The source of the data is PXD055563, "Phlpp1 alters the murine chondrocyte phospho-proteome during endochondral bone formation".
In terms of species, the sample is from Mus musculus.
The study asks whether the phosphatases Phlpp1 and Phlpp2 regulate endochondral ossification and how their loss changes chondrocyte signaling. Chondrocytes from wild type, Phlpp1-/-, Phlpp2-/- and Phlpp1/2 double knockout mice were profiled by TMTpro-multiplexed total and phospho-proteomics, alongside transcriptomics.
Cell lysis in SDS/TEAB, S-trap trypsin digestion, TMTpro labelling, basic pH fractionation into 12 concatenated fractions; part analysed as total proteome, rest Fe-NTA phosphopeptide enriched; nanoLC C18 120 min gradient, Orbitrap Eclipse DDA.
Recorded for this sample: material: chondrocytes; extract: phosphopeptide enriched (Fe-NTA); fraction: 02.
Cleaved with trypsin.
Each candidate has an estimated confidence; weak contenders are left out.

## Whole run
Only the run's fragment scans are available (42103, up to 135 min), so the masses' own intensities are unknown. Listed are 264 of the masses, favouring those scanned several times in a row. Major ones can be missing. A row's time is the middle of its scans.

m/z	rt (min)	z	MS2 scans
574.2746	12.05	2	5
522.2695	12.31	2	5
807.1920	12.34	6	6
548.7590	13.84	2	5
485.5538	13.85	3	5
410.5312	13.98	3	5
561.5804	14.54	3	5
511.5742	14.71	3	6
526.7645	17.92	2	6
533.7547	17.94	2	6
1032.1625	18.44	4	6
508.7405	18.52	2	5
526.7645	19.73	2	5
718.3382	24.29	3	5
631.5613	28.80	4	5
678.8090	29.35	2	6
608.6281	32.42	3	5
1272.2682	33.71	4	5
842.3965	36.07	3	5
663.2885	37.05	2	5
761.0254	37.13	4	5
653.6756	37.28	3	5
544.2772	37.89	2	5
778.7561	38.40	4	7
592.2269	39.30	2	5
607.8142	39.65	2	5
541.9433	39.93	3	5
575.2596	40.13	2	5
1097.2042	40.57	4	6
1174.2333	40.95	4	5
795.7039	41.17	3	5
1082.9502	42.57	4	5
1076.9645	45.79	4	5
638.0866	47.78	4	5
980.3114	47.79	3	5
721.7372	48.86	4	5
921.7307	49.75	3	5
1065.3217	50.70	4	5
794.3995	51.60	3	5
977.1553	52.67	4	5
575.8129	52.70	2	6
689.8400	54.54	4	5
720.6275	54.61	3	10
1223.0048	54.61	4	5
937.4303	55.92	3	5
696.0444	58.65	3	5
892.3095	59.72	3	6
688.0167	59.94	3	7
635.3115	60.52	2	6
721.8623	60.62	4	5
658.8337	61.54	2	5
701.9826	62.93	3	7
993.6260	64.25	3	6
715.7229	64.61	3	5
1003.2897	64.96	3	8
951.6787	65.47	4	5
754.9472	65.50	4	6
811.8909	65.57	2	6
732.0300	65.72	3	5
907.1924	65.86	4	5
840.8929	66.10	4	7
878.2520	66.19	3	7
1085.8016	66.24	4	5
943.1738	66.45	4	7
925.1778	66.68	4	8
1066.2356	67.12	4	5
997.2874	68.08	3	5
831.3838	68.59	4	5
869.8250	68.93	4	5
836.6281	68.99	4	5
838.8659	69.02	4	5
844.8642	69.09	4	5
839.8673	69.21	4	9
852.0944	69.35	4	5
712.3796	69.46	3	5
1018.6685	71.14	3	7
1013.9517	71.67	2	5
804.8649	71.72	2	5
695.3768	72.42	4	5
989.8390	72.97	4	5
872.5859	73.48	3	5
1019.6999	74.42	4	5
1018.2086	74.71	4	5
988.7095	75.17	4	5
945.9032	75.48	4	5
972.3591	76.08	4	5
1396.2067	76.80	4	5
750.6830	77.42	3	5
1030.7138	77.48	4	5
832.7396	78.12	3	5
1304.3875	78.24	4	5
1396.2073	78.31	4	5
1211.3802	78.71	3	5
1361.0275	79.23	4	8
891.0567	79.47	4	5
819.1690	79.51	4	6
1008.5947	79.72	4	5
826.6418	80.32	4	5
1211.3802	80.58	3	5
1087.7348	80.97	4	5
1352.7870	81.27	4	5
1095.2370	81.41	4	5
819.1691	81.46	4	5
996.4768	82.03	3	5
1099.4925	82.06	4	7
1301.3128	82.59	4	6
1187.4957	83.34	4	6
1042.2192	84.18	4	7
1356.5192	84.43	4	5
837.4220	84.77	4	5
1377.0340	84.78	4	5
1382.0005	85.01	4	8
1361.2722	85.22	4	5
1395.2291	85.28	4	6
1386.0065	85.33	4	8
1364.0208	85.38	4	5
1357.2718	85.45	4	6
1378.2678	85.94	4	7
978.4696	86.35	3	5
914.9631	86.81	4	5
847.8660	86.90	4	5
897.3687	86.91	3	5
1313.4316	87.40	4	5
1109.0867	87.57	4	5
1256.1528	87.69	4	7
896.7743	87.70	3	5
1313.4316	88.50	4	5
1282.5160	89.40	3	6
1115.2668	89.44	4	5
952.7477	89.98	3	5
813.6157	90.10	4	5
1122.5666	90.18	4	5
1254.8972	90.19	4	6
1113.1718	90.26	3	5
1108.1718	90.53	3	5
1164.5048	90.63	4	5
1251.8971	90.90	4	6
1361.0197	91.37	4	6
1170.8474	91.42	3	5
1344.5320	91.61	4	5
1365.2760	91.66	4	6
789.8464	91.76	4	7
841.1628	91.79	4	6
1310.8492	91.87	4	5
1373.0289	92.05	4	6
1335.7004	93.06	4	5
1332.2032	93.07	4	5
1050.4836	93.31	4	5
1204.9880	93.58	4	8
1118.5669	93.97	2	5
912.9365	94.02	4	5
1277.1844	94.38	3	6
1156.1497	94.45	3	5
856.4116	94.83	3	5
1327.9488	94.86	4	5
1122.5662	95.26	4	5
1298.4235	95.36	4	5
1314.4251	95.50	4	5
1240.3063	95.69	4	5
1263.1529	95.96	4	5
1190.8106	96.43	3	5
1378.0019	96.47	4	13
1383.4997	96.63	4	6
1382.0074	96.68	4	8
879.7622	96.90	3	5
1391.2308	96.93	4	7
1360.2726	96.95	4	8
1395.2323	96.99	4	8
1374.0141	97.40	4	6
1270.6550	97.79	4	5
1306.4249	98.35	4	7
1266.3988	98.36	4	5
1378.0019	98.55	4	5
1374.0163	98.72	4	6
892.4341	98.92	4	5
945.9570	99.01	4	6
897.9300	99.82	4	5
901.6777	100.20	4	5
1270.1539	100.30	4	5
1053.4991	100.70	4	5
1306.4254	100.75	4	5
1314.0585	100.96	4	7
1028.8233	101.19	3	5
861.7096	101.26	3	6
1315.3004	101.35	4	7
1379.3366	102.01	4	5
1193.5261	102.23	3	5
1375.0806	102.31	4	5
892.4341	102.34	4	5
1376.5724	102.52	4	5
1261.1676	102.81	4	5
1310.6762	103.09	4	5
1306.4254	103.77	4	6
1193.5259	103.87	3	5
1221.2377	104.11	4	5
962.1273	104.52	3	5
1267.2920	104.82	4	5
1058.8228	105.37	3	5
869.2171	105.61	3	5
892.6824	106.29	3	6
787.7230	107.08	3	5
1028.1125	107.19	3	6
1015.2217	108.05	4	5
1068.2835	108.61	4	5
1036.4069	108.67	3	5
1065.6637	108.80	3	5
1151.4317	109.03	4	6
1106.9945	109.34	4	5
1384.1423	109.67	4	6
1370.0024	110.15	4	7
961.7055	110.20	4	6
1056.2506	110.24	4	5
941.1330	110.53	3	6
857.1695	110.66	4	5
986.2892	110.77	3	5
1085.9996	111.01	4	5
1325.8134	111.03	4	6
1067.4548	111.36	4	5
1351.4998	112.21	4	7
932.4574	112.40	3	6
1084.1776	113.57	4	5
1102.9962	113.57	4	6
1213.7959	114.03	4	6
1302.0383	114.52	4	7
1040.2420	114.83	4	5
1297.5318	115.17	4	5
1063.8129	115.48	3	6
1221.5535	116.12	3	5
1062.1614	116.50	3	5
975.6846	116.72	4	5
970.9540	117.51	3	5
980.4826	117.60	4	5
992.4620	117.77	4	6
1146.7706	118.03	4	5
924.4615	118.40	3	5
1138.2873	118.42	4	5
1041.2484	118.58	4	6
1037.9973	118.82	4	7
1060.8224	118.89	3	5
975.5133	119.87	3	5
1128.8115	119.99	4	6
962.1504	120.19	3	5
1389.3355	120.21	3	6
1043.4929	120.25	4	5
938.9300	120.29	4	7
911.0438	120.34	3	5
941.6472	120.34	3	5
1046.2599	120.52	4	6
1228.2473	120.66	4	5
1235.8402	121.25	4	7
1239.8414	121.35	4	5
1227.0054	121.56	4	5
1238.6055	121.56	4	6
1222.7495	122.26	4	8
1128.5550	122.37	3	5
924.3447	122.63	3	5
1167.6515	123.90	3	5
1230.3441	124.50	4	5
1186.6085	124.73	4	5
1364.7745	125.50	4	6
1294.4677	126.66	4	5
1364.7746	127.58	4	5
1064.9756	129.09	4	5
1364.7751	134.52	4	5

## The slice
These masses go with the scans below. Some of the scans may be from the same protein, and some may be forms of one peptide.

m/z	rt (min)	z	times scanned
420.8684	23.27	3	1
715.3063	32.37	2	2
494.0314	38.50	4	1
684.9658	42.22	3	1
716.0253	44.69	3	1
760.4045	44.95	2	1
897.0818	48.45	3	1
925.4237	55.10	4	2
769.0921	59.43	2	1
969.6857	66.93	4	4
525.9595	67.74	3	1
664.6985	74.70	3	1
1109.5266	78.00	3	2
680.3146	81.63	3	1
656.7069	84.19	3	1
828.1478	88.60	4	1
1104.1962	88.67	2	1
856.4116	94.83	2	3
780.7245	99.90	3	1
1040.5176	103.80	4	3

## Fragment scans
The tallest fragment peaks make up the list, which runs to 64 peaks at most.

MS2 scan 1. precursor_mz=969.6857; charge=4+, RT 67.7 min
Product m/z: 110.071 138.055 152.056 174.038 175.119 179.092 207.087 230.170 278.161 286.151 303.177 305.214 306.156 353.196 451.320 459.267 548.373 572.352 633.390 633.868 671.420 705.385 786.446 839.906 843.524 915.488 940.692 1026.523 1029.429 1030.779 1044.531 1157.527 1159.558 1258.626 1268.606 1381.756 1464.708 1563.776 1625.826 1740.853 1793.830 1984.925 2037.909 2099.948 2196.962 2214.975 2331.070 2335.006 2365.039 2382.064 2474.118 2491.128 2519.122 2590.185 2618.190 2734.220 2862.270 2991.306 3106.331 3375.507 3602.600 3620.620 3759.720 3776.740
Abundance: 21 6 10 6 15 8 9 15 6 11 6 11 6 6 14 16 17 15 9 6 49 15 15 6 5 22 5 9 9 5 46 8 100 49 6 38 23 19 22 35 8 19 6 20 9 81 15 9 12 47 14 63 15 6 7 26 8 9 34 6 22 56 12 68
Assignment: (tmtpro)-REDK(tmtpro)EDEDDEDDDVS(ph)HVDEEDVLGVQR, 99%
Source protein: Peroxisomal membrane protein PEX14 (Pex14, Q9R0A0)
Marked peaks: 1159.56 = y10 | 2214.98 = b13 | 671.42 = y6 | 1258.63 = y11 | 1044.53 = y9 | 1381.76 = b6 | 1740.85 = b9 | 2734.22 = b18-98 | 1464.71 = y13-98 | 1625.83 = b8 | 915.49 = y8 | 110.07 = Imm-H | 2099.95 = b12 | 1563.78 = y14-98 | 1984.93 = b11 | 459.27 = y4 | 175.12 = y1 | 572.35 = y5 | 786.45 = y7 | 705.39 = b3 | 305.21 = intact tag | 286.15 = y2-17 | 2196.96 = b13-18 | 1026.52 = y9-18 | 1793.83 = y16-98 | 1157.53 = b14^2 | 303.18 = y2 | 353.20 = b3^2 | 839.91 = y15-98^2 | 633.87 = b5^2 | 2037.91 = y18-98

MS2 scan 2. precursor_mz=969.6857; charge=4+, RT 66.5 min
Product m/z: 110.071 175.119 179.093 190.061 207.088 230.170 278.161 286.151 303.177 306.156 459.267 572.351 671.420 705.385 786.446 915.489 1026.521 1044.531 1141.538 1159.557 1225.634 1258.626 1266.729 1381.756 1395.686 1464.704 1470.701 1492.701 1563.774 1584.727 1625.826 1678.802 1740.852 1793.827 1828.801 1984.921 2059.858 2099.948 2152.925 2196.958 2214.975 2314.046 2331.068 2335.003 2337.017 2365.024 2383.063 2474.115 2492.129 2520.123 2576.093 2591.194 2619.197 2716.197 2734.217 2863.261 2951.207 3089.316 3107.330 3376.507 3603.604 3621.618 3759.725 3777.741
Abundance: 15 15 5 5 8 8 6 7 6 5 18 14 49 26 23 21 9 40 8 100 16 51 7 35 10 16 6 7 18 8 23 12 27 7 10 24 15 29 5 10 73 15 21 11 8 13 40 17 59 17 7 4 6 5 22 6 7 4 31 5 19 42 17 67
Same precursor as scan 1. Recurring here: scan 1's y4, y5, y6, y7, y8, y9, y10 and y11.
Assignment: (tmtpro)-REDK(tmtpro)EDEDDEDDDVS(ph)HVDEEDVLGVQR, 99%
Source protein: Peroxisomal membrane protein PEX14 (Pex14, Q9R0A0)
Marked peaks: 1159.56 = y10 | 2214.98 = b13 | 1258.63 = y11 | 671.42 = y6 | 1044.53 = y9 | 2383.06 = b15-98 | 1381.76 = b6 | 3107.33 = b21-98 | 2099.95 = b12 | 1740.85 = b9 | 705.39 = b3 | 1984.92 = b11 | 1625.83 = b8 | 786.45 = y7 | 2734.22 = b18-98 | 915.49 = y8 | 3603.60 = b26-98 | 1563.77 = y14-98 | 459.27 = y4 | 2520.12 = b16-98 | 1464.70 = y13-98 | 175.12 = y1 | 110.07 = Imm-H | 2314.05 = b14 | 572.35 = y5 | 1678.80 = y15-98 | 2196.96 = b13-18 | 1395.69 = y12 | 1026.52 = y9-18 | 1141.54 = y10-18 | 1266.73 = b5 | 286.15 = y2-17 | 1793.83 = y16-98 | 2619.20 = b17-98 | 2863.26 = b19-98 | 303.18 = y2 | 2152.93 = y19-98 | 3376.51 = b24-98

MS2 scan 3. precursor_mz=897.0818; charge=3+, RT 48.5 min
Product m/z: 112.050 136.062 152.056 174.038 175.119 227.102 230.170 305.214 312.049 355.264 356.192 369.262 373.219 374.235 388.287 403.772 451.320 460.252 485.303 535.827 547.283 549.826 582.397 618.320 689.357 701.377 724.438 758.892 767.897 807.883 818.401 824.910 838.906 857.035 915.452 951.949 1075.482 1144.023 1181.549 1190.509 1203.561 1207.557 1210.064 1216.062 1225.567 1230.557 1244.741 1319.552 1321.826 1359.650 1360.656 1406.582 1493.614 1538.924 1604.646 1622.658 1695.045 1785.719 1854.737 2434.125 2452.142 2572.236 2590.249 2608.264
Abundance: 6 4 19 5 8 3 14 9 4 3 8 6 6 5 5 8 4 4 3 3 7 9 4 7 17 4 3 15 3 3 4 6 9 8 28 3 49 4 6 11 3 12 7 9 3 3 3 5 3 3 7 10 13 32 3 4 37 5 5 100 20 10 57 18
Assignment: (tmtpro)-K(tmtpro)S(ph)YESSEDC(cam)PEAASSPTR, 99%
Source protein: RNA demethylase ALKBH5 (Alkbh5, Q3TSG4)
Marked peaks: 1075.48 = y10 | 915.45 = y9 | 689.36 = y7 | 758.89 = b8-98^2 | 1493.61 = y14 | 1190.51 = y11 | 1406.58 = y13 | 838.91 = b9-98^2 | 549.83 = b4-98^2 | 305.21 = intact tag | 175.12 = y1 | 356.19 = y3-17 | 403.77 = b2-98^2 | 547.28 = y5 | 618.32 = y6 | 373.22 = y3 | 369.26 = b1^2 | 1854.74 = y17-98 | 1319.55 = y12 | 1785.72 = y16 | 1622.66 = y15 | 818.40 = y8 | 701.38 = b7-98^2 | 460.25 = y4 | 1604.65 = y15-18 | 951.95 = b11-98^2 | 807.88 = b8^2 | 485.30 = b3-98^2

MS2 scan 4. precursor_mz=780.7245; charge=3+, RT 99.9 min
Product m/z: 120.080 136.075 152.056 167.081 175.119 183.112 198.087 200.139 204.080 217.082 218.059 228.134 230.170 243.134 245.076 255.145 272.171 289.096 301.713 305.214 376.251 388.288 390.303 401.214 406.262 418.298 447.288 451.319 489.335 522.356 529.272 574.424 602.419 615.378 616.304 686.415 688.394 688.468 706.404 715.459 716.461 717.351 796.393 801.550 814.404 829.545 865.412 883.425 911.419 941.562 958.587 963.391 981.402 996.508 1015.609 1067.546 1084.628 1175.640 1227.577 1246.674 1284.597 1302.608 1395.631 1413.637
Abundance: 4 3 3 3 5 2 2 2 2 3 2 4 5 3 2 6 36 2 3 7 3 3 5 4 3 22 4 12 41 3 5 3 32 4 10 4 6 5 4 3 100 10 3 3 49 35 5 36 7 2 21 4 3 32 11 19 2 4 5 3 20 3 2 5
Assignment: (tmtpro)-IALNLEGC(cam)ALS(ph)PTSQEPR, 99%
Source protein: Opioid growth factor receptor (Ogfr, Q99PG2)
Marked peaks: 716.46 = b4 | 814.40 = y7 | 489.34 = b2 | 272.17 = y2 | 883.43 = y8-98 | 829.55 = b5 | 996.51 = y9-98 | 602.42 = b3 | 418.30 = b1 | 958.59 = b6 | 1284.60 = y12-98 | 1067.55 = y10-98 | 1015.61 = b7 | 717.35 = y6 | 616.30 = y5 | 305.21 = intact tag | 255.15 = y2-17 | 1227.58 = y11-98 | 1413.64 = y13-98 | 529.27 = y4 | 390.30 = a1 | 175.12 = y1 | 688.47 = a4 | 228.13 = internal LN | 1175.64 = b8 | 401.21 = y3 | 963.39 = y8-18 | 243.13 = internal LE | 1246.67 = b9 | 801.55 = a5 | 981.40 = y8 | 796.39 = y7-18 | 574.42 = a3 | 218.06 = internal GC(cam) | 200.14 = internal LN-28 | 941.56 = b6-17 | 289.10 = internal GC(cam)A

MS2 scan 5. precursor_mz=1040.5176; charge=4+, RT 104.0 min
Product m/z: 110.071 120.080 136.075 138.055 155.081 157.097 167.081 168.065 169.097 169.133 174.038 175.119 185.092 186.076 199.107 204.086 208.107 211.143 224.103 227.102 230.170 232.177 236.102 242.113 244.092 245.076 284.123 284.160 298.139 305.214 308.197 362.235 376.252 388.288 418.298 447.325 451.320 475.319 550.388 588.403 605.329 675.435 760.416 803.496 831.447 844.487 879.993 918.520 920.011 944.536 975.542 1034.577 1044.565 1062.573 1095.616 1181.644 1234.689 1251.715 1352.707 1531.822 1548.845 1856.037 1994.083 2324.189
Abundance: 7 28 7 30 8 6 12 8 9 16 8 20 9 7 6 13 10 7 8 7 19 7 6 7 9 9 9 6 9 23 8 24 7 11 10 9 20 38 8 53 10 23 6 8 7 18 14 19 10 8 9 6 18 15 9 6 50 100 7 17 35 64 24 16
Assignment: (tmtpro)-GLLSQN(deam)GSFGPSPVSGGEC(cam)S(ph)PPLPAEPPGRPLSATLSR, 90%
Source protein: Transport and Golgi organization protein 1 homolog (Mia3, Q8BI84)
Marked peaks: 1251.72 = y12 | 1856.04 = y18 | 588.40 = b3 | 1234.69 = y12-17 | 475.32 = b2 | 1548.85 = y15 | 120.08 = Imm-F | 362.24 = b1 | 675.44 = b4 | 305.21 = intact tag | 175.12 = y1 | 918.52 = b6 | 844.49 = y8 | 1044.57 = b8-18 | 1531.82 = y15-17 | 1062.57 = b8 | 879.99 = y17^2 | 167.08 = internal PS-18 | 605.33 = internal PPLPAE | 920.01 = y18-17^2 | 185.09 = internal PS | 447.33 = a2 | 169.10 = internal PA | 975.54 = b7 | 298.14 = internal PAE | 244.09 = internal QN(deam) | 224.10 = internal GPS-18 | 155.08 = internal GP | 308.20 = internal PPL | 803.50 = b5 | 211.14 = internal PL | 227.10 = internal EP | 242.11 = internal GPS | 199.11 = internal EP-28 | 1034.58 = a8 | 157.10 = internal PS-28 | 284.16 = internal SPV

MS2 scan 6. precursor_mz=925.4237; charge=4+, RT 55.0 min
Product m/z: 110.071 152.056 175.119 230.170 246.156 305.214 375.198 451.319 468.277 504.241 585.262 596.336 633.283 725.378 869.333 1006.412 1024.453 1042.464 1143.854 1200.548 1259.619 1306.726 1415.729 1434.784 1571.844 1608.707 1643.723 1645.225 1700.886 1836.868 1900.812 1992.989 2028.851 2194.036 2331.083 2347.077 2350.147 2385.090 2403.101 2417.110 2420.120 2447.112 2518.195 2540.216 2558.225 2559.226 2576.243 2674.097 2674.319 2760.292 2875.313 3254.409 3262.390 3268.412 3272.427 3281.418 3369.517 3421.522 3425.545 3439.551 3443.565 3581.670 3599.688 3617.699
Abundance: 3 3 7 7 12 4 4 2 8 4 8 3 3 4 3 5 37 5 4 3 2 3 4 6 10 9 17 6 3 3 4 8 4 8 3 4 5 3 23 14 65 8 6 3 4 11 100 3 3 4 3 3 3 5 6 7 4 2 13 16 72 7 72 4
Assignment: (tmtpro)-YQEDSDPERS(ph)DYEEHQLQK(tmtpro)EEEAR, 90%; else (tmtpro)-YQEDS(ph)DPERSDYEEHQLQK(tmtpro)EEEAR, 5%
Source protein: RNA demethylase ALKBH5 (Alkbh5, Q3TSG4)
Marked peaks under the best match: 1024.45 = b6-18 | 246.16 = y2 | 2559.23 = y18-98 | 1571.84 = y10 | 1608.71 = b11-98 | 468.28 = b1 | 1992.99 = y13 | 175.12 = y1 | 1434.78 = y9 | 1042.46 = b6 | 504.24 = y4 | 1900.81 = b13-98 | 305.21 = intact tag | 725.38 = b3 | 375.20 = y3 | 1700.89 = y11 | 1306.73 = y8 | 110.07 = Imm-H | 596.34 = b2 | 633.28 = y5

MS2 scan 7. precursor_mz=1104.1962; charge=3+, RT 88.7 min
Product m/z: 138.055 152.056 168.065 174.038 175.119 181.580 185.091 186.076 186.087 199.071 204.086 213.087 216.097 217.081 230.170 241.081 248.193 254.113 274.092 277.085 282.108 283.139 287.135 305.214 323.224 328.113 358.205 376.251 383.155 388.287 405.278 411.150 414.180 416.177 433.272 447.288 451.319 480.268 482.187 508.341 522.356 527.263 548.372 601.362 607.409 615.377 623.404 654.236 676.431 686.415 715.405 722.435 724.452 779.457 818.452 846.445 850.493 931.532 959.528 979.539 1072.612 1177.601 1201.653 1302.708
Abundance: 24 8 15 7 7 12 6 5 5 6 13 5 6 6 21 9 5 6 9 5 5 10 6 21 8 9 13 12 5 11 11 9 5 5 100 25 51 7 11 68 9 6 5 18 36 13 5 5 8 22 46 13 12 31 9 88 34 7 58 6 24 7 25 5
Assignment: (tmtpro)-QPANMILETGQESETTS(ph)EEAGDVGK(tmtpro) isolated at M+1, 65%; else (tmtpro)-QPANMILETGQES(ph)ETTSEEAGDVGK(tmtpro) isolated at M+1, 15%; else (tmtpro)-QPANMILETGQESETT(ph)SEEAGDVGK(tmtpro) isolated at M+1, 10%; else (tmtpro)-QPANMILETGQESET(ph)TSEEAGDVGK(tmtpro) isolated at M+1, 10%
Source protein: Transport and Golgi organization protein 1 homolog (Mia3, Q8BI84)
Marked peaks under the best match: 433.27 = b1 | 846.45 = b5 | 508.34 = y2 | 959.53 = b6 | 451.32 = y1 | 715.41 = b4 | 607.41 = y3 | 850.49 = y6 | 779.46 = y5 | 1201.65 = b8 | 1072.61 = b7 | 305.21 = intact tag | 601.36 = b3 | 722.44 = y4 | 405.28 = a1 | 283.14 = internal PAN | 818.45 = a5 | 1177.60 = y9-98 | 931.53 = a6 | 217.08 = internal ES | 199.07 = internal ES-18 | 527.26 = internal PANMI | 287.14 = internal TGQ | 979.54 = y7 | 416.18 = internal ETGQ | 186.09 = internal AN | 1302.71 = b9 | 414.18 = internal PANM

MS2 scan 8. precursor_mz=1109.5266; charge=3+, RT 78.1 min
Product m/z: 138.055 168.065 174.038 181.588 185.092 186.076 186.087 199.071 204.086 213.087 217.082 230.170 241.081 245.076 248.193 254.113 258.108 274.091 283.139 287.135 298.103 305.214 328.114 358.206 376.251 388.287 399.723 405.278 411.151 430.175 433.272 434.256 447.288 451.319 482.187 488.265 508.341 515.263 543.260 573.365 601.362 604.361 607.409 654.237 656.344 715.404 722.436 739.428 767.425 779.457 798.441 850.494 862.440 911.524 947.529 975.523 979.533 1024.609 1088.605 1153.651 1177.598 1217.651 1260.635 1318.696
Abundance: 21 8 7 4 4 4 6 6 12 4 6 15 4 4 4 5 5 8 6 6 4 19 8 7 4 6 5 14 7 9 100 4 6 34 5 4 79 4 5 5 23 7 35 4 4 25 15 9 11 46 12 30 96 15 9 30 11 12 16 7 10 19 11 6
Assignment: (tmtpro)-QPANM(ox)ILETGQESETTS(ph)EEAGDVGK(tmtpro) isolated at M+1, 65%; else (tmtpro)-QPANM(ox)ILETGQES(ph)ETTSEEAGDVGK(tmtpro) isolated at M+1, 15%; else (tmtpro)-QPANM(ox)ILETGQESETT(ph)SEEAGDVGK(tmtpro) isolated at M+1, 10%; else (tmtpro)-QPANM(ox)ILETGQESET(ph)TSEEAGDVGK(tmtpro) isolated at M+1, 10%
Source protein: Transport and Golgi organization protein 1 homolog (Mia3, Q8BI84)
Marked peaks under the best match: 433.27 = b1 | 862.44 = b5 | 508.34 = y2 | 779.46 = y5 | 607.41 = y3 | 451.32 = y1 | 850.49 = y6 | 975.52 = b6 | 715.40 = b4 | 601.36 = b3 | 1217.65 = b8 | 305.21 = intact tag | 1088.61 = b7 | 722.44 = y4 | 911.52 = b6-64 | 405.28 = a1 | 798.44 = b5-64 | 1024.61 = b7-64 | 979.53 = y7 | 1177.60 = y9-98 | 947.53 = a6 | 430.18 = internal PANM(ox) | 1153.65 = b8-64 | 1318.70 = b9 | 199.07 = internal ES-18 | 287.14 = internal TGQ | 283.14 = internal PAN | 186.09 = internal AN | 217.08 = internal ES | 543.26 = internal PANM(ox)I | 258.11 = internal QE | 573.37 = a3 | 656.34 = internal PANM(ox)IL

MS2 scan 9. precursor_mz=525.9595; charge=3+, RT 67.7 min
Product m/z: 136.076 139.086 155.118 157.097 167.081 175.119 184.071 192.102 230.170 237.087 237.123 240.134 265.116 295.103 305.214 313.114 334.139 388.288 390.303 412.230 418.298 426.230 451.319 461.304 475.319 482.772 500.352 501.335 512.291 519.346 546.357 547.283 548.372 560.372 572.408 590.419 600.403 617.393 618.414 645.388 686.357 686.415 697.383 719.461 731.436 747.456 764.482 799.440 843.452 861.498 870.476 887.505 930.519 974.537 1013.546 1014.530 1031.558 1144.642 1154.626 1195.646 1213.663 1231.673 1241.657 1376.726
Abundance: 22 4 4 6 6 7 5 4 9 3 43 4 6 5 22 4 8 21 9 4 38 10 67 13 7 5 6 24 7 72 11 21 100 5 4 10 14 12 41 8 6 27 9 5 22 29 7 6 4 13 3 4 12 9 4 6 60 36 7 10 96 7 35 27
Assignment: (tmtpro)-LTVENS(ph)PK(tmtpro), 99%
Source protein: Density-regulated protein (Denr, Q9CQJ6)
Marked peaks: 548.37 = y2 | 519.35 = b2 | 451.32 = y1 | 618.41 = b3 | 418.30 = b1 | 747.46 = b4 | 501.34 = b2-18 | 305.21 = intact tag | 731.44 = y4-98 | 600.40 = b3-18 | 861.50 = b5 | 617.39 = y3-98 | 930.52 = b6-98 | 590.42 = a3 | 390.30 = a1 | 719.46 = a4

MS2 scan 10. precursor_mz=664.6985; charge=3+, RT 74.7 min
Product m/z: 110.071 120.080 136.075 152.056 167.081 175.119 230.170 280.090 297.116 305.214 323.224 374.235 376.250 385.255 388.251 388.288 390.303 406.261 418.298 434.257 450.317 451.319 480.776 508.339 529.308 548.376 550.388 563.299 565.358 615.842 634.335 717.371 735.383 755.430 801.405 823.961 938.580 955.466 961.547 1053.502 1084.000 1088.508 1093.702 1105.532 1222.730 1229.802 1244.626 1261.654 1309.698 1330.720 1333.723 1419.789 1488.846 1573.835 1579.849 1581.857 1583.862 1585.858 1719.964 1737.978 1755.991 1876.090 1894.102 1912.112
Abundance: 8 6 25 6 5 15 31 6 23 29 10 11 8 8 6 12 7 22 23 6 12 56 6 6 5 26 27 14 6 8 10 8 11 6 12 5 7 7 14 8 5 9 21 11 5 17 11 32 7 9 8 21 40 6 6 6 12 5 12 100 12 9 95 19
Assignment: (tmtpro)-TPS(ph)NDLYK(tmtpro)PLR, 90%
Source protein: Programmed cell death 6-interacting protein (Pdcd6ip, Q9WU78)
Marked peaks: 1488.85 = y10-98 | 305.21 = intact tag | 136.08 = Imm-Y | 406.26 = b1 | 1093.70 = y6 | 175.12 = y1 | 801.41 = b5-98 | 1719.96 = b10-98 | 385.26 = y3 | 755.43 = b8-98^2

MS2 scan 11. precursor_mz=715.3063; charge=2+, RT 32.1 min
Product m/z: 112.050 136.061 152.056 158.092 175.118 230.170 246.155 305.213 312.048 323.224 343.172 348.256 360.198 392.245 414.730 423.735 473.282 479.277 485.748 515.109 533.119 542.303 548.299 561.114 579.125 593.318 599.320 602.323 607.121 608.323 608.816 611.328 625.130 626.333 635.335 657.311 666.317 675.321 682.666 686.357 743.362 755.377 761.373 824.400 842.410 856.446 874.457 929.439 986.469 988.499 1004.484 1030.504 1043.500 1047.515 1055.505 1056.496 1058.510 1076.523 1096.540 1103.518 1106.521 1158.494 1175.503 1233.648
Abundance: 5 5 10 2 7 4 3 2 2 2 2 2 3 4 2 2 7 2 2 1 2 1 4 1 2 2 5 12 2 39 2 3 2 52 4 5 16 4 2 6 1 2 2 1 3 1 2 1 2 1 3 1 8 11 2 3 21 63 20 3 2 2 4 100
Assignment: (tmtpro)-SSS(ph)SGS(ph)LNAR, 85%
Source protein: Coiled-coil domain-containing protein 186 (Ccdc186, Q8C9S4)
Marked peaks: 666.32 = parent-98^2 | 175.12 = y1 | 473.28 = y4 | 686.36 = y7-98 | 599.32 = y6-98 | 548.30 = b3-98 | 635.34 = b4-98 | 392.25 = b1 | 246.16 = y2 | 360.20 = y3 | 305.21 = intact tag | 343.17 = y3-17 | 479.28 = b2 | 158.09 = y1-17 | 542.30 = y5-98

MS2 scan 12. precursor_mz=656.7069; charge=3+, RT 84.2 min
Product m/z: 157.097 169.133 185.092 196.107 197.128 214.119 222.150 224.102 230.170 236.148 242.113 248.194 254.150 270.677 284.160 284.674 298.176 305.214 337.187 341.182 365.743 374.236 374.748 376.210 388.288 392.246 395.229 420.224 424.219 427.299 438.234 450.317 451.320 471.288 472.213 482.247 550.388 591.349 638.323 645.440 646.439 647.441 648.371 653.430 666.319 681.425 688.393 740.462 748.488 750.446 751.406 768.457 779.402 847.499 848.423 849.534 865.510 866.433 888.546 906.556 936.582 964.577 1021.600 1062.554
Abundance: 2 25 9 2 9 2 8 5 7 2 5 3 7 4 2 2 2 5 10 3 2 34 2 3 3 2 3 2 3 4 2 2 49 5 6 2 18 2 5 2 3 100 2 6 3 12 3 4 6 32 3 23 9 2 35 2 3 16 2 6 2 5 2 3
Assignment: (tmtpro)-S(ph)PPLSPVGTTPVK(tmtpro), 99%
Source protein: Ashwin (Q922M7)
Marked peaks: 647.44 = y3 | 451.32 = y1 | 848.42 = b5-18 | 169.13 = internal PV-28 | 768.46 = b5-98 | 550.39 = y2 | 866.43 = b5 | 681.43 = b4-98 | 197.13 = internal PV | 185.09 = internal SP | 779.40 = b4 | 254.15 = internal PVG | 748.49 = y4 | 472.21 = b1 | 906.56 = y6 | 964.58 = b7-98 | 638.32 = a3 | 471.29 = b2-98 | 305.21 = intact tag | 395.23 = internal PPLS | 1062.55 = b7 | 341.18 = internal SPVG | 865.51 = b6-98 | 751.41 = a4 | 666.32 = b3 | 1021.60 = b8-98 | 849.53 = y5 | 888.55 = y6-18 | 157.10 = internal VG | 365.74 = y4-18^2 | 374.75 = y4^2 | 284.16 = internal SPV | 591.35 = internal PPLSPV | 298.18 = internal PLS

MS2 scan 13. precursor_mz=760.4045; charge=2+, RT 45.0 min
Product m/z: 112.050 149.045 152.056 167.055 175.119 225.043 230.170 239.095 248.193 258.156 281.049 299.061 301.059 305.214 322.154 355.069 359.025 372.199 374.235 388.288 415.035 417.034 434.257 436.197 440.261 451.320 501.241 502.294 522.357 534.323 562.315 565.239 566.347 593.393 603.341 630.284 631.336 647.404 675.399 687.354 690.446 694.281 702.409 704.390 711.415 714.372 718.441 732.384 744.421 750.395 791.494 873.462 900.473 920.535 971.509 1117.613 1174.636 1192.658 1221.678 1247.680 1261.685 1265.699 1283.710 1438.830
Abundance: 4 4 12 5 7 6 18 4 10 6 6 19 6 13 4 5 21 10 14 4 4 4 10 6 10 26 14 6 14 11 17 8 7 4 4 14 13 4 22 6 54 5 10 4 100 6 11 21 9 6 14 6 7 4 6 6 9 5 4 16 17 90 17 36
Assignment: (tmtpro)-S(ph)QETPAAK(tmtpro), 99%
Source protein: U1 small nuclear ribonucleoprotein A (Snrpa, Q62189)
Marked peaks: 711.42 = parent-98^2 | 690.45 = y4 | 451.32 = y1 | 732.38 = b4-98 | 791.49 = y5 | 522.36 = y2 | 631.34 = b3-98 | 305.21 = intact tag | 900.47 = b6-98 | 971.51 = b7-98 | 502.29 = b2-98 | 593.39 = y3 | 920.54 = y6

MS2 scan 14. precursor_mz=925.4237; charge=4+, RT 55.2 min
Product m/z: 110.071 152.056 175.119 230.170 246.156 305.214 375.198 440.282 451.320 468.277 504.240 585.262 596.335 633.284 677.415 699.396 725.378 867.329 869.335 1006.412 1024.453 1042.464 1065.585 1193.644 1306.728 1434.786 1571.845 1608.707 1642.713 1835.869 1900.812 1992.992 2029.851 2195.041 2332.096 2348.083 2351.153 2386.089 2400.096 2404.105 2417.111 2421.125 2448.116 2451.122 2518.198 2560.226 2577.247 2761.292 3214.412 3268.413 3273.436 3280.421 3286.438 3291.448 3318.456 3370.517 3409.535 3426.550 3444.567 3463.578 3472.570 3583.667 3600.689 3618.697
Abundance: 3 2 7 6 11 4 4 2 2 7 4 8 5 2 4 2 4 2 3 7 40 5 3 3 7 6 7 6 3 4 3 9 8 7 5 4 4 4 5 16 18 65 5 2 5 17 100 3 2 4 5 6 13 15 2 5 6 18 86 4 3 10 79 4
Same precursor as scan 6 and at about the same time. A modification may sit on another residue here, which would move the fragments between the two sites. Shared peaks include that scan's y2, y3, y4, y5, y8, y9, y10 and y13.
Assignment: (tmtpro)-YQEDS(ph)DPERSDYEEHQLQK(tmtpro)EEEAR, 99%
Source protein: RNA demethylase ALKBH5 (Alkbh5, Q3TSG4)
Marked peaks: 2577.25 = y18 | 1024.45 = b6-98 | 2560.23 = y18-17 | 246.16 = y2 | 1992.99 = y13 | 585.26 = internal PERSD | 2029.85 = b14-98 | 1571.85 = y10 | 1306.73 = y8 | 2195.04 = y15 | 468.28 = b1 | 175.12 = y1 | 1434.79 = y9 | 1608.71 = b11-98 | 596.34 = b2 | 725.38 = b3 | 504.24 = y4 | 2351.15 = y16 | 375.20 = y3 | 305.21 = intact tag | 2761.29 = y20-98 | 1065.59 = y6 | 1193.64 = y7 | 1900.81 = b13-98 | 110.07 = Imm-H | 633.28 = y5 | 440.28 = a1

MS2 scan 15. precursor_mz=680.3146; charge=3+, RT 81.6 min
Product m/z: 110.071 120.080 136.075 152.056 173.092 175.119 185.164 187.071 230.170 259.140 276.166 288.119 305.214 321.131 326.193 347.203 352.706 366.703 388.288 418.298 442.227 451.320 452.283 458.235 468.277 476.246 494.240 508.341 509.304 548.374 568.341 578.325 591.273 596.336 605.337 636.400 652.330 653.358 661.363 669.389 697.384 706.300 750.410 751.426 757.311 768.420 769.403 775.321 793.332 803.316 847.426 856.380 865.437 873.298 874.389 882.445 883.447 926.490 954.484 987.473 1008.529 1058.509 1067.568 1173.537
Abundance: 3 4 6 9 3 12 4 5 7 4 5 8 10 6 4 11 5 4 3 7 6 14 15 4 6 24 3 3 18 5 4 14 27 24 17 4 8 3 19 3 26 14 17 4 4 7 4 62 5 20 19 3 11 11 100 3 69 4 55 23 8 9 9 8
Assignment: (tmtpro)-FGSTADALVS(ph)DDEATR, 99%
Source protein: Transport and Golgi organization protein 1 homolog (Mia3, Q8BI84)
Marked peaks: 874.39 = y8-98 | 883.45 = b6 | 775.32 = y7-98 | 954.48 = b7 | 591.27 = y5 | 697.38 = b4 | 596.34 = b3 | 476.25 = y4 | 987.47 = y9-98 | 509.30 = b2 | 750.41 = b5-18 | 452.28 = b1 | 578.33 = b3-18 | 706.30 = y6 | 175.12 = y1 | 865.44 = b6-18 | 873.30 = y7 | 347.20 = y3 | 305.21 = intact tag | 1067.57 = b8 | 1058.51 = y10-98 | 288.12 = internal TAD | 1173.54 = y11-98 | 768.42 = b5 | 187.07 = internal AD | 276.17 = y2 | 757.31 = y14-17^2 | 120.08 = Imm-F | 568.34 = a3 | 259.14 = y2-17 | 926.49 = a7 | 458.24 = y4-18 | 669.39 = a4 | 173.09 = internal TA | 494.24 = y9-98^2

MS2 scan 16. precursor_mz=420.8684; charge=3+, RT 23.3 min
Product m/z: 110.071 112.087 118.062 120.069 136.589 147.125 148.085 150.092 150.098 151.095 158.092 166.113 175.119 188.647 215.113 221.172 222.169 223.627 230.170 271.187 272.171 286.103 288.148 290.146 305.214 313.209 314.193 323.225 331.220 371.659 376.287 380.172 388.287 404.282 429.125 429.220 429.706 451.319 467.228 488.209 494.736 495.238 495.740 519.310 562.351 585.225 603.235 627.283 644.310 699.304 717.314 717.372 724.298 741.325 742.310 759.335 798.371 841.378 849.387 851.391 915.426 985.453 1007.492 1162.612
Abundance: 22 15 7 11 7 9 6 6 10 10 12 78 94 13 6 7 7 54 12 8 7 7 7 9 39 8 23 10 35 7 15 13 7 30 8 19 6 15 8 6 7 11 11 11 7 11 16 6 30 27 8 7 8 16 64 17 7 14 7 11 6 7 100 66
Assignment: (tmtpro)-VDS(ph)EDRR, 95%
Source protein: Ubiquitin carboxyl-terminal hydrolase 39 (Usp39, Q3TIX9)
Marked peaks: 175.12 = y1 | 166.11 = y2^2 | 223.63 = y3^2 | 305.21 = intact tag | 331.22 = y2 | 644.31 = y5-98 | 404.28 = b1 | 314.19 = y2-17 | 429.22 = y3-17 | 759.34 = y6-98 | 376.29 = a1 | 112.09 = Imm-R-17 | 380.17 = y6-98^2 | 158.09 = y1-17 | 519.31 = b2 | 313.21 = y2-18 | 717.37 = b4-98 | 288.15 = y4^2 | 215.11 = y3-17^2

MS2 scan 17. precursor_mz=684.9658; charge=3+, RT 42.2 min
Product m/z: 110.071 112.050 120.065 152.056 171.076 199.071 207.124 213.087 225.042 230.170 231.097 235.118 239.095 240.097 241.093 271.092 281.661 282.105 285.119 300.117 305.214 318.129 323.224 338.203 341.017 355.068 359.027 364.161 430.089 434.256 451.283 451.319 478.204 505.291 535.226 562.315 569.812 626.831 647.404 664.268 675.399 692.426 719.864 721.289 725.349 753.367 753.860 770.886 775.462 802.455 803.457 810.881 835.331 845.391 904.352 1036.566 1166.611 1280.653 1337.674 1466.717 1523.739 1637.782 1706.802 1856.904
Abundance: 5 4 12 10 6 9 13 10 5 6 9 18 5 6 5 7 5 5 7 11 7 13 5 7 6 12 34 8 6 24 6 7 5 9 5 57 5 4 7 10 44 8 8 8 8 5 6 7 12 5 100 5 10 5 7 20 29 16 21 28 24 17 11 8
Assignment: (tmtpro)-EQLQPHENGEGNS(ph)ET, 95%
Source protein: Integrin alpha-V (Itgav, P43406)
Marked peaks: 803.46 = b4 | 562.32 = b2 | 675.40 = b3 | 1166.61 = b7 | 1466.72 = b10 | 1523.74 = b11 | 434.26 = b1 | 1337.67 = b9 | 235.12 = internal PH | 1637.78 = b12 | 1280.65 = b8 | 318.13 = y3-98 | 207.12 = internal PH-28 | 120.07 = y1 | 775.46 = a4 | 1706.80 = b13-98 | 664.27 = internal PHENGE | 231.10 = y2-18 | 725.35 = b10-17^2 | 364.16 = internal PHE | 647.40 = a3 | 305.21 = intact tag | 753.86 = b11-17^2 | 110.07 = Imm-H | 810.88 = b12-17^2 | 753.37 = b11-18^2 | 535.23 = internal PHENG | 478.20 = internal PHEN

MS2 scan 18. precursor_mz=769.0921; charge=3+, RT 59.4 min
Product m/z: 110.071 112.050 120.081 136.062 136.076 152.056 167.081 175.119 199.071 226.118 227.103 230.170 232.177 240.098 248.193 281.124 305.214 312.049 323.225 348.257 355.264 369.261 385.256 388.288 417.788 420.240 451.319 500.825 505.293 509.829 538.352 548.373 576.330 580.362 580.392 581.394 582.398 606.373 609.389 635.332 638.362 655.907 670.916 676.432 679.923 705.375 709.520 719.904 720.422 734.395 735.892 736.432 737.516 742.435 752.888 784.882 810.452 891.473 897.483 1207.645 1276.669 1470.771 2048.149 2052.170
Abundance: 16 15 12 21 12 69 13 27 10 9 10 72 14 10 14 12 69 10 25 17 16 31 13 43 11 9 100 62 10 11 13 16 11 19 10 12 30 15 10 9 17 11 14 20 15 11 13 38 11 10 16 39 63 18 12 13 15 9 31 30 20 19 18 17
Assignment: (tmtpro)-K(tmtpro)PPS(ph)PNVSTEEK(tmtpro), 99%
Source protein: Type II inositol 3,4-bisphosphate 4-phosphatase (Inpp4b, Q6P1Y8)
Marked peaks: 451.32 = y1 | 305.21 = intact tag | 737.52 = b1 | 500.83 = b4-98^2 | 736.43 = parent-98^3 | 369.26 = b1^2 | 897.48 = y5 | 1207.65 = y8 | 1276.67 = y9-98 | 1470.77 = y11-98 | 580.36 = y2 | 735.89 = y11-98^2 | 810.45 = y4 | 606.37 = b6-98^2 | 784.88 = y11^2 | 709.52 = a1 | 655.91 = b7-98^2 | 417.79 = b2^2

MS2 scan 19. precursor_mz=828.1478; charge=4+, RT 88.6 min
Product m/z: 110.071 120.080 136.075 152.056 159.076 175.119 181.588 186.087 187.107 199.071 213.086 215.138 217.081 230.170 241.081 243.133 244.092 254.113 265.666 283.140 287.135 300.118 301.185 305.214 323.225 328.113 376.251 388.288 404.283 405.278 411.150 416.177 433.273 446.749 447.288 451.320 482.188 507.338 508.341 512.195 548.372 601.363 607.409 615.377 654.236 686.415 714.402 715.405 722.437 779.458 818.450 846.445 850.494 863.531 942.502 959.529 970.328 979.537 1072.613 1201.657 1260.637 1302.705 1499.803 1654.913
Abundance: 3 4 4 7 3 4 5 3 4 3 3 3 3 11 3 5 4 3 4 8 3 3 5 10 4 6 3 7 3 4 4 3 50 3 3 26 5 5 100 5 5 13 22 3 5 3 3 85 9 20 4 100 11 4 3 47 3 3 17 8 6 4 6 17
Assignment: (tmtpro)-QPANMILETGQES(ph)ETTSEEAGDVGK(tmtpro), 30%; else (tmtpro)-QPANMILETGQESETTS(ph)EEAGDVGK(tmtpro), 30%; else (tmtpro)-QPANMILETGQESETT(ph)SEEAGDVGK(tmtpro), 20%; else (tmtpro)-QPANMILETGQESET(ph)TSEEAGDVGK(tmtpro), 20%
Source protein: Transport and Golgi organization protein 1 homolog (Mia3, Q8BI84)
Marked peaks under the best match: 508.34 = y2 | 846.45 = b5 | 715.41 = b4 | 433.27 = b1 | 959.53 = b6 | 451.32 = y1 | 607.41 = y3 | 779.46 = y5 | 1072.61 = b7 | 601.36 = b3 | 850.49 = y6 | 305.21 = intact tag | 722.44 = y4 | 1201.66 = b8 | 283.14 = internal PAN | 243.13 = internal LE | 244.09 = internal AGD | 818.45 = a5 | 1302.71 = b9 | 405.28 = a1 | 287.14 = internal TGQ | 199.07 = internal SE-18 | 416.18 = internal ETGQ | 942.50 = b6-17 | 186.09 = internal AN | 979.54 = y7 | 217.08 = internal SE | 215.14 = internal LE-28 | 159.08 = internal TG

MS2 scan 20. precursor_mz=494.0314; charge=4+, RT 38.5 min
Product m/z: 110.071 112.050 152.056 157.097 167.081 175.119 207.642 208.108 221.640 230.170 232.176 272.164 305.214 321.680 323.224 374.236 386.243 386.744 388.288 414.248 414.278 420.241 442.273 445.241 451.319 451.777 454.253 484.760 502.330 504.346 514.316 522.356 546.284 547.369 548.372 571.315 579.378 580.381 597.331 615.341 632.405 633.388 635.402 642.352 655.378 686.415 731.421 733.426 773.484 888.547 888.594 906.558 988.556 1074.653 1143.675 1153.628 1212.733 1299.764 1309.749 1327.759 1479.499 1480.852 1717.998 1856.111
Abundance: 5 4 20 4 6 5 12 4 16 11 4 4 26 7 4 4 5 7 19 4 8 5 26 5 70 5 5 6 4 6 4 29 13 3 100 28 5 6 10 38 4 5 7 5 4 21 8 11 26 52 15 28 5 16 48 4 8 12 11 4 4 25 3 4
Assignment: (tmtpro)-HEAK(tmtpro)S(ph)PSPK(tmtpro), 95%; else (tmtpro)-HEAK(tmtpro)SPS(ph)PK(tmtpro), 5%
Source protein: Opioid growth factor receptor (Ogfr, Q99PG2)
Marked peaks under the best match: 548.37 = y2 | 451.32 = y1 | 1143.68 = b5-98 | 571.32 = b2 | 442.27 = b1 | 305.21 = intact tag | 221.64 = b1^2 | 1074.65 = b4 | 414.28 = a1 | 321.68 = b3^2 | 635.40 = y3 | 642.35 = b3 | 110.07 = Imm-H | 633.39 = internal EAK(tmtpro) | 1327.76 = b7-98

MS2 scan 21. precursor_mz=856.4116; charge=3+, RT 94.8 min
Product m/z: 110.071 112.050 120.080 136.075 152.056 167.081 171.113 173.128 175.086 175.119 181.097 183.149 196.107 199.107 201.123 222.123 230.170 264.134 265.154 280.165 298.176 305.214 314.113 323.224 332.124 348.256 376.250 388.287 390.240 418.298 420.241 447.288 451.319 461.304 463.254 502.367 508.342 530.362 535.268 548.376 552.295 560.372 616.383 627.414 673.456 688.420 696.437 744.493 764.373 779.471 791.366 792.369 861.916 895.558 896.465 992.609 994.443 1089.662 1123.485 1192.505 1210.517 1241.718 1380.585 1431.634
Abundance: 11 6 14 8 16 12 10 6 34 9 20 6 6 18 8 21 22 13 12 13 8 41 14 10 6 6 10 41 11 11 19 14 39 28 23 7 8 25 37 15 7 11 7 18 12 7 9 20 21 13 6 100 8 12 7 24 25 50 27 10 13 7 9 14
Assignment: not identified

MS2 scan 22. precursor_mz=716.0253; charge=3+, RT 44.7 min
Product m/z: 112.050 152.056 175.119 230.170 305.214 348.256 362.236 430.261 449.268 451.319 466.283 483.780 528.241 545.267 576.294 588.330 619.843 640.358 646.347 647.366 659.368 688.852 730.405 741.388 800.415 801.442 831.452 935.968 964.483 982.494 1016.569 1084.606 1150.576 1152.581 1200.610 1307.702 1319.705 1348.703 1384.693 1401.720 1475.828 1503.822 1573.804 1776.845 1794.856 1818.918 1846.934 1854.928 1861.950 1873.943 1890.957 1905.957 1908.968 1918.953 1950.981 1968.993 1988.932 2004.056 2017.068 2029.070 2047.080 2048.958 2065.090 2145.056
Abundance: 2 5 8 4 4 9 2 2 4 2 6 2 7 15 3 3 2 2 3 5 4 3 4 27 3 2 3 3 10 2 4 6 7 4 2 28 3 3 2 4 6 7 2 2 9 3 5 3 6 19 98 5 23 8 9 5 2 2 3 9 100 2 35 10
Assignment: (tmtpro)-GSPTPSPRPGS(ph)PVPGSER, 99%
Source protein: GAS2-like protein 1 (Gas2l1, Q8JZP9)
Marked peaks: 1307.70 = b11-98 | 741.39 = y7 | 545.27 = y5 | 964.48 = y10-98 | 175.12 = y1 | 528.24 = y5-17 | 1503.82 = b13-98 | 1084.61 = b8 | 647.37 = b4 | 1401.72 = y14-98 | 305.21 = intact tag | 449.27 = b2 | 831.45 = b6 | 800.42 = y16-98^2 | 362.24 = b1 | 619.84 = b10^2

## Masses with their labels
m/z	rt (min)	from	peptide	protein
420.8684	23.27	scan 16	(tmtpro)-VDS(ph)EDRR	Usp39
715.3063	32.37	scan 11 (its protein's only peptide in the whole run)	(tmtpro)-SSS(ph)SGS(ph)LNAR	Ccdc186 (rests on one peptide)
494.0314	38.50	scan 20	(tmtpro)-HEAK(tmtpro)S(ph)PSPK(tmtpro) (site uncertain)	Ogfr
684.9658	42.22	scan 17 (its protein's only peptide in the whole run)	(tmtpro)-EQLQPHENGEGNS(ph)ET	Itgav (rests on one peptide)
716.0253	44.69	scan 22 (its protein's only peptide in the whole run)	(tmtpro)-GSPTPSPRPGS(ph)PVPGSER	Gas2l1 (rests on one peptide)
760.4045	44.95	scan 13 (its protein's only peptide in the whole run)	(tmtpro)-S(ph)QETPAAK(tmtpro)	Snrpa (rests on one peptide)
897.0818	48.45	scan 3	(tmtpro)-K(tmtpro)S(ph)YESSEDC(cam)PEAASSPTR	Alkbh5
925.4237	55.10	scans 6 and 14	(tmtpro)-YQEDS(ph)DPERSDYEEHQLQK(tmtpro)EEEAR	Alkbh5
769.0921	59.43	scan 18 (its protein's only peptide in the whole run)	(tmtpro)-K(tmtpro)PPS(ph)PNVSTEEK(tmtpro)	Inpp4b (rests on one peptide)
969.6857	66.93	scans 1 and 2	(tmtpro)-REDK(tmtpro)EDEDDEDDDVS(ph)HVDEEDVLGVQR	Pex14
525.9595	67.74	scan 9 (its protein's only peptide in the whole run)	(tmtpro)-LTVENS(ph)PK(tmtpro)	Denr (rests on one peptide)
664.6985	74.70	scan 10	(tmtpro)-TPS(ph)NDLYK(tmtpro)PLR	Pdcd6ip
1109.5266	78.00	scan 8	(tmtpro)-QPANM(ox)ILETGQESETTS(ph)EEAGDVGK(tmtpro) isolated at M+1 (site uncertain)	Mia3
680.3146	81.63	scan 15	(tmtpro)-FGSTADALVS(ph)DDEATR	Mia3
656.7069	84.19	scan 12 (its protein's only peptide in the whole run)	(tmtpro)-S(ph)PPLSPVGTTPVK(tmtpro)	Ashwin (Q922M7) (rests on one peptide)
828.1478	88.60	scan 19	(tmtpro)-QPANMILETGQES(ph)ETTSEEAGDVGK(tmtpro) (site uncertain)	Mia3
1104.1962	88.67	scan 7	(tmtpro)-QPANMILETGQESETTS(ph)EEAGDVGK(tmtpro) isolated at M+1 (site uncertain)	Mia3
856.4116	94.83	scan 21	unknown	-
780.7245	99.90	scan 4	(tmtpro)-IALNLEGC(cam)ALS(ph)PTSQEPR	Ogfr
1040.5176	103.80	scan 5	(tmtpro)-GLLSQN(deam)GSFGPSPVSGGEC(cam)S(ph)PPLPAEPPGRPLSATLSR	Mia3

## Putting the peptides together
- Scans 3, 6 and 14: 2 peptides of RNA demethylase ALKBH5 (Alkbh5, Q3TSG4). These scans cover residues 61-84 and 371-388 of its 395 residues.
- Scans 4 and 20: 2 peptides of Opioid growth factor receptor (Ogfr, Q99PG2). These scans cover residues 355-363 and 393-410 of its 633 residues.
- Scans 5, 7, 8, 15 and 19: 3 peptides of Transport and Golgi organization protein 1 homolog (Mia3, Q8BI84). These scans cover residues 281-296, 756-780 and 1686-1723 of its 1930 residues.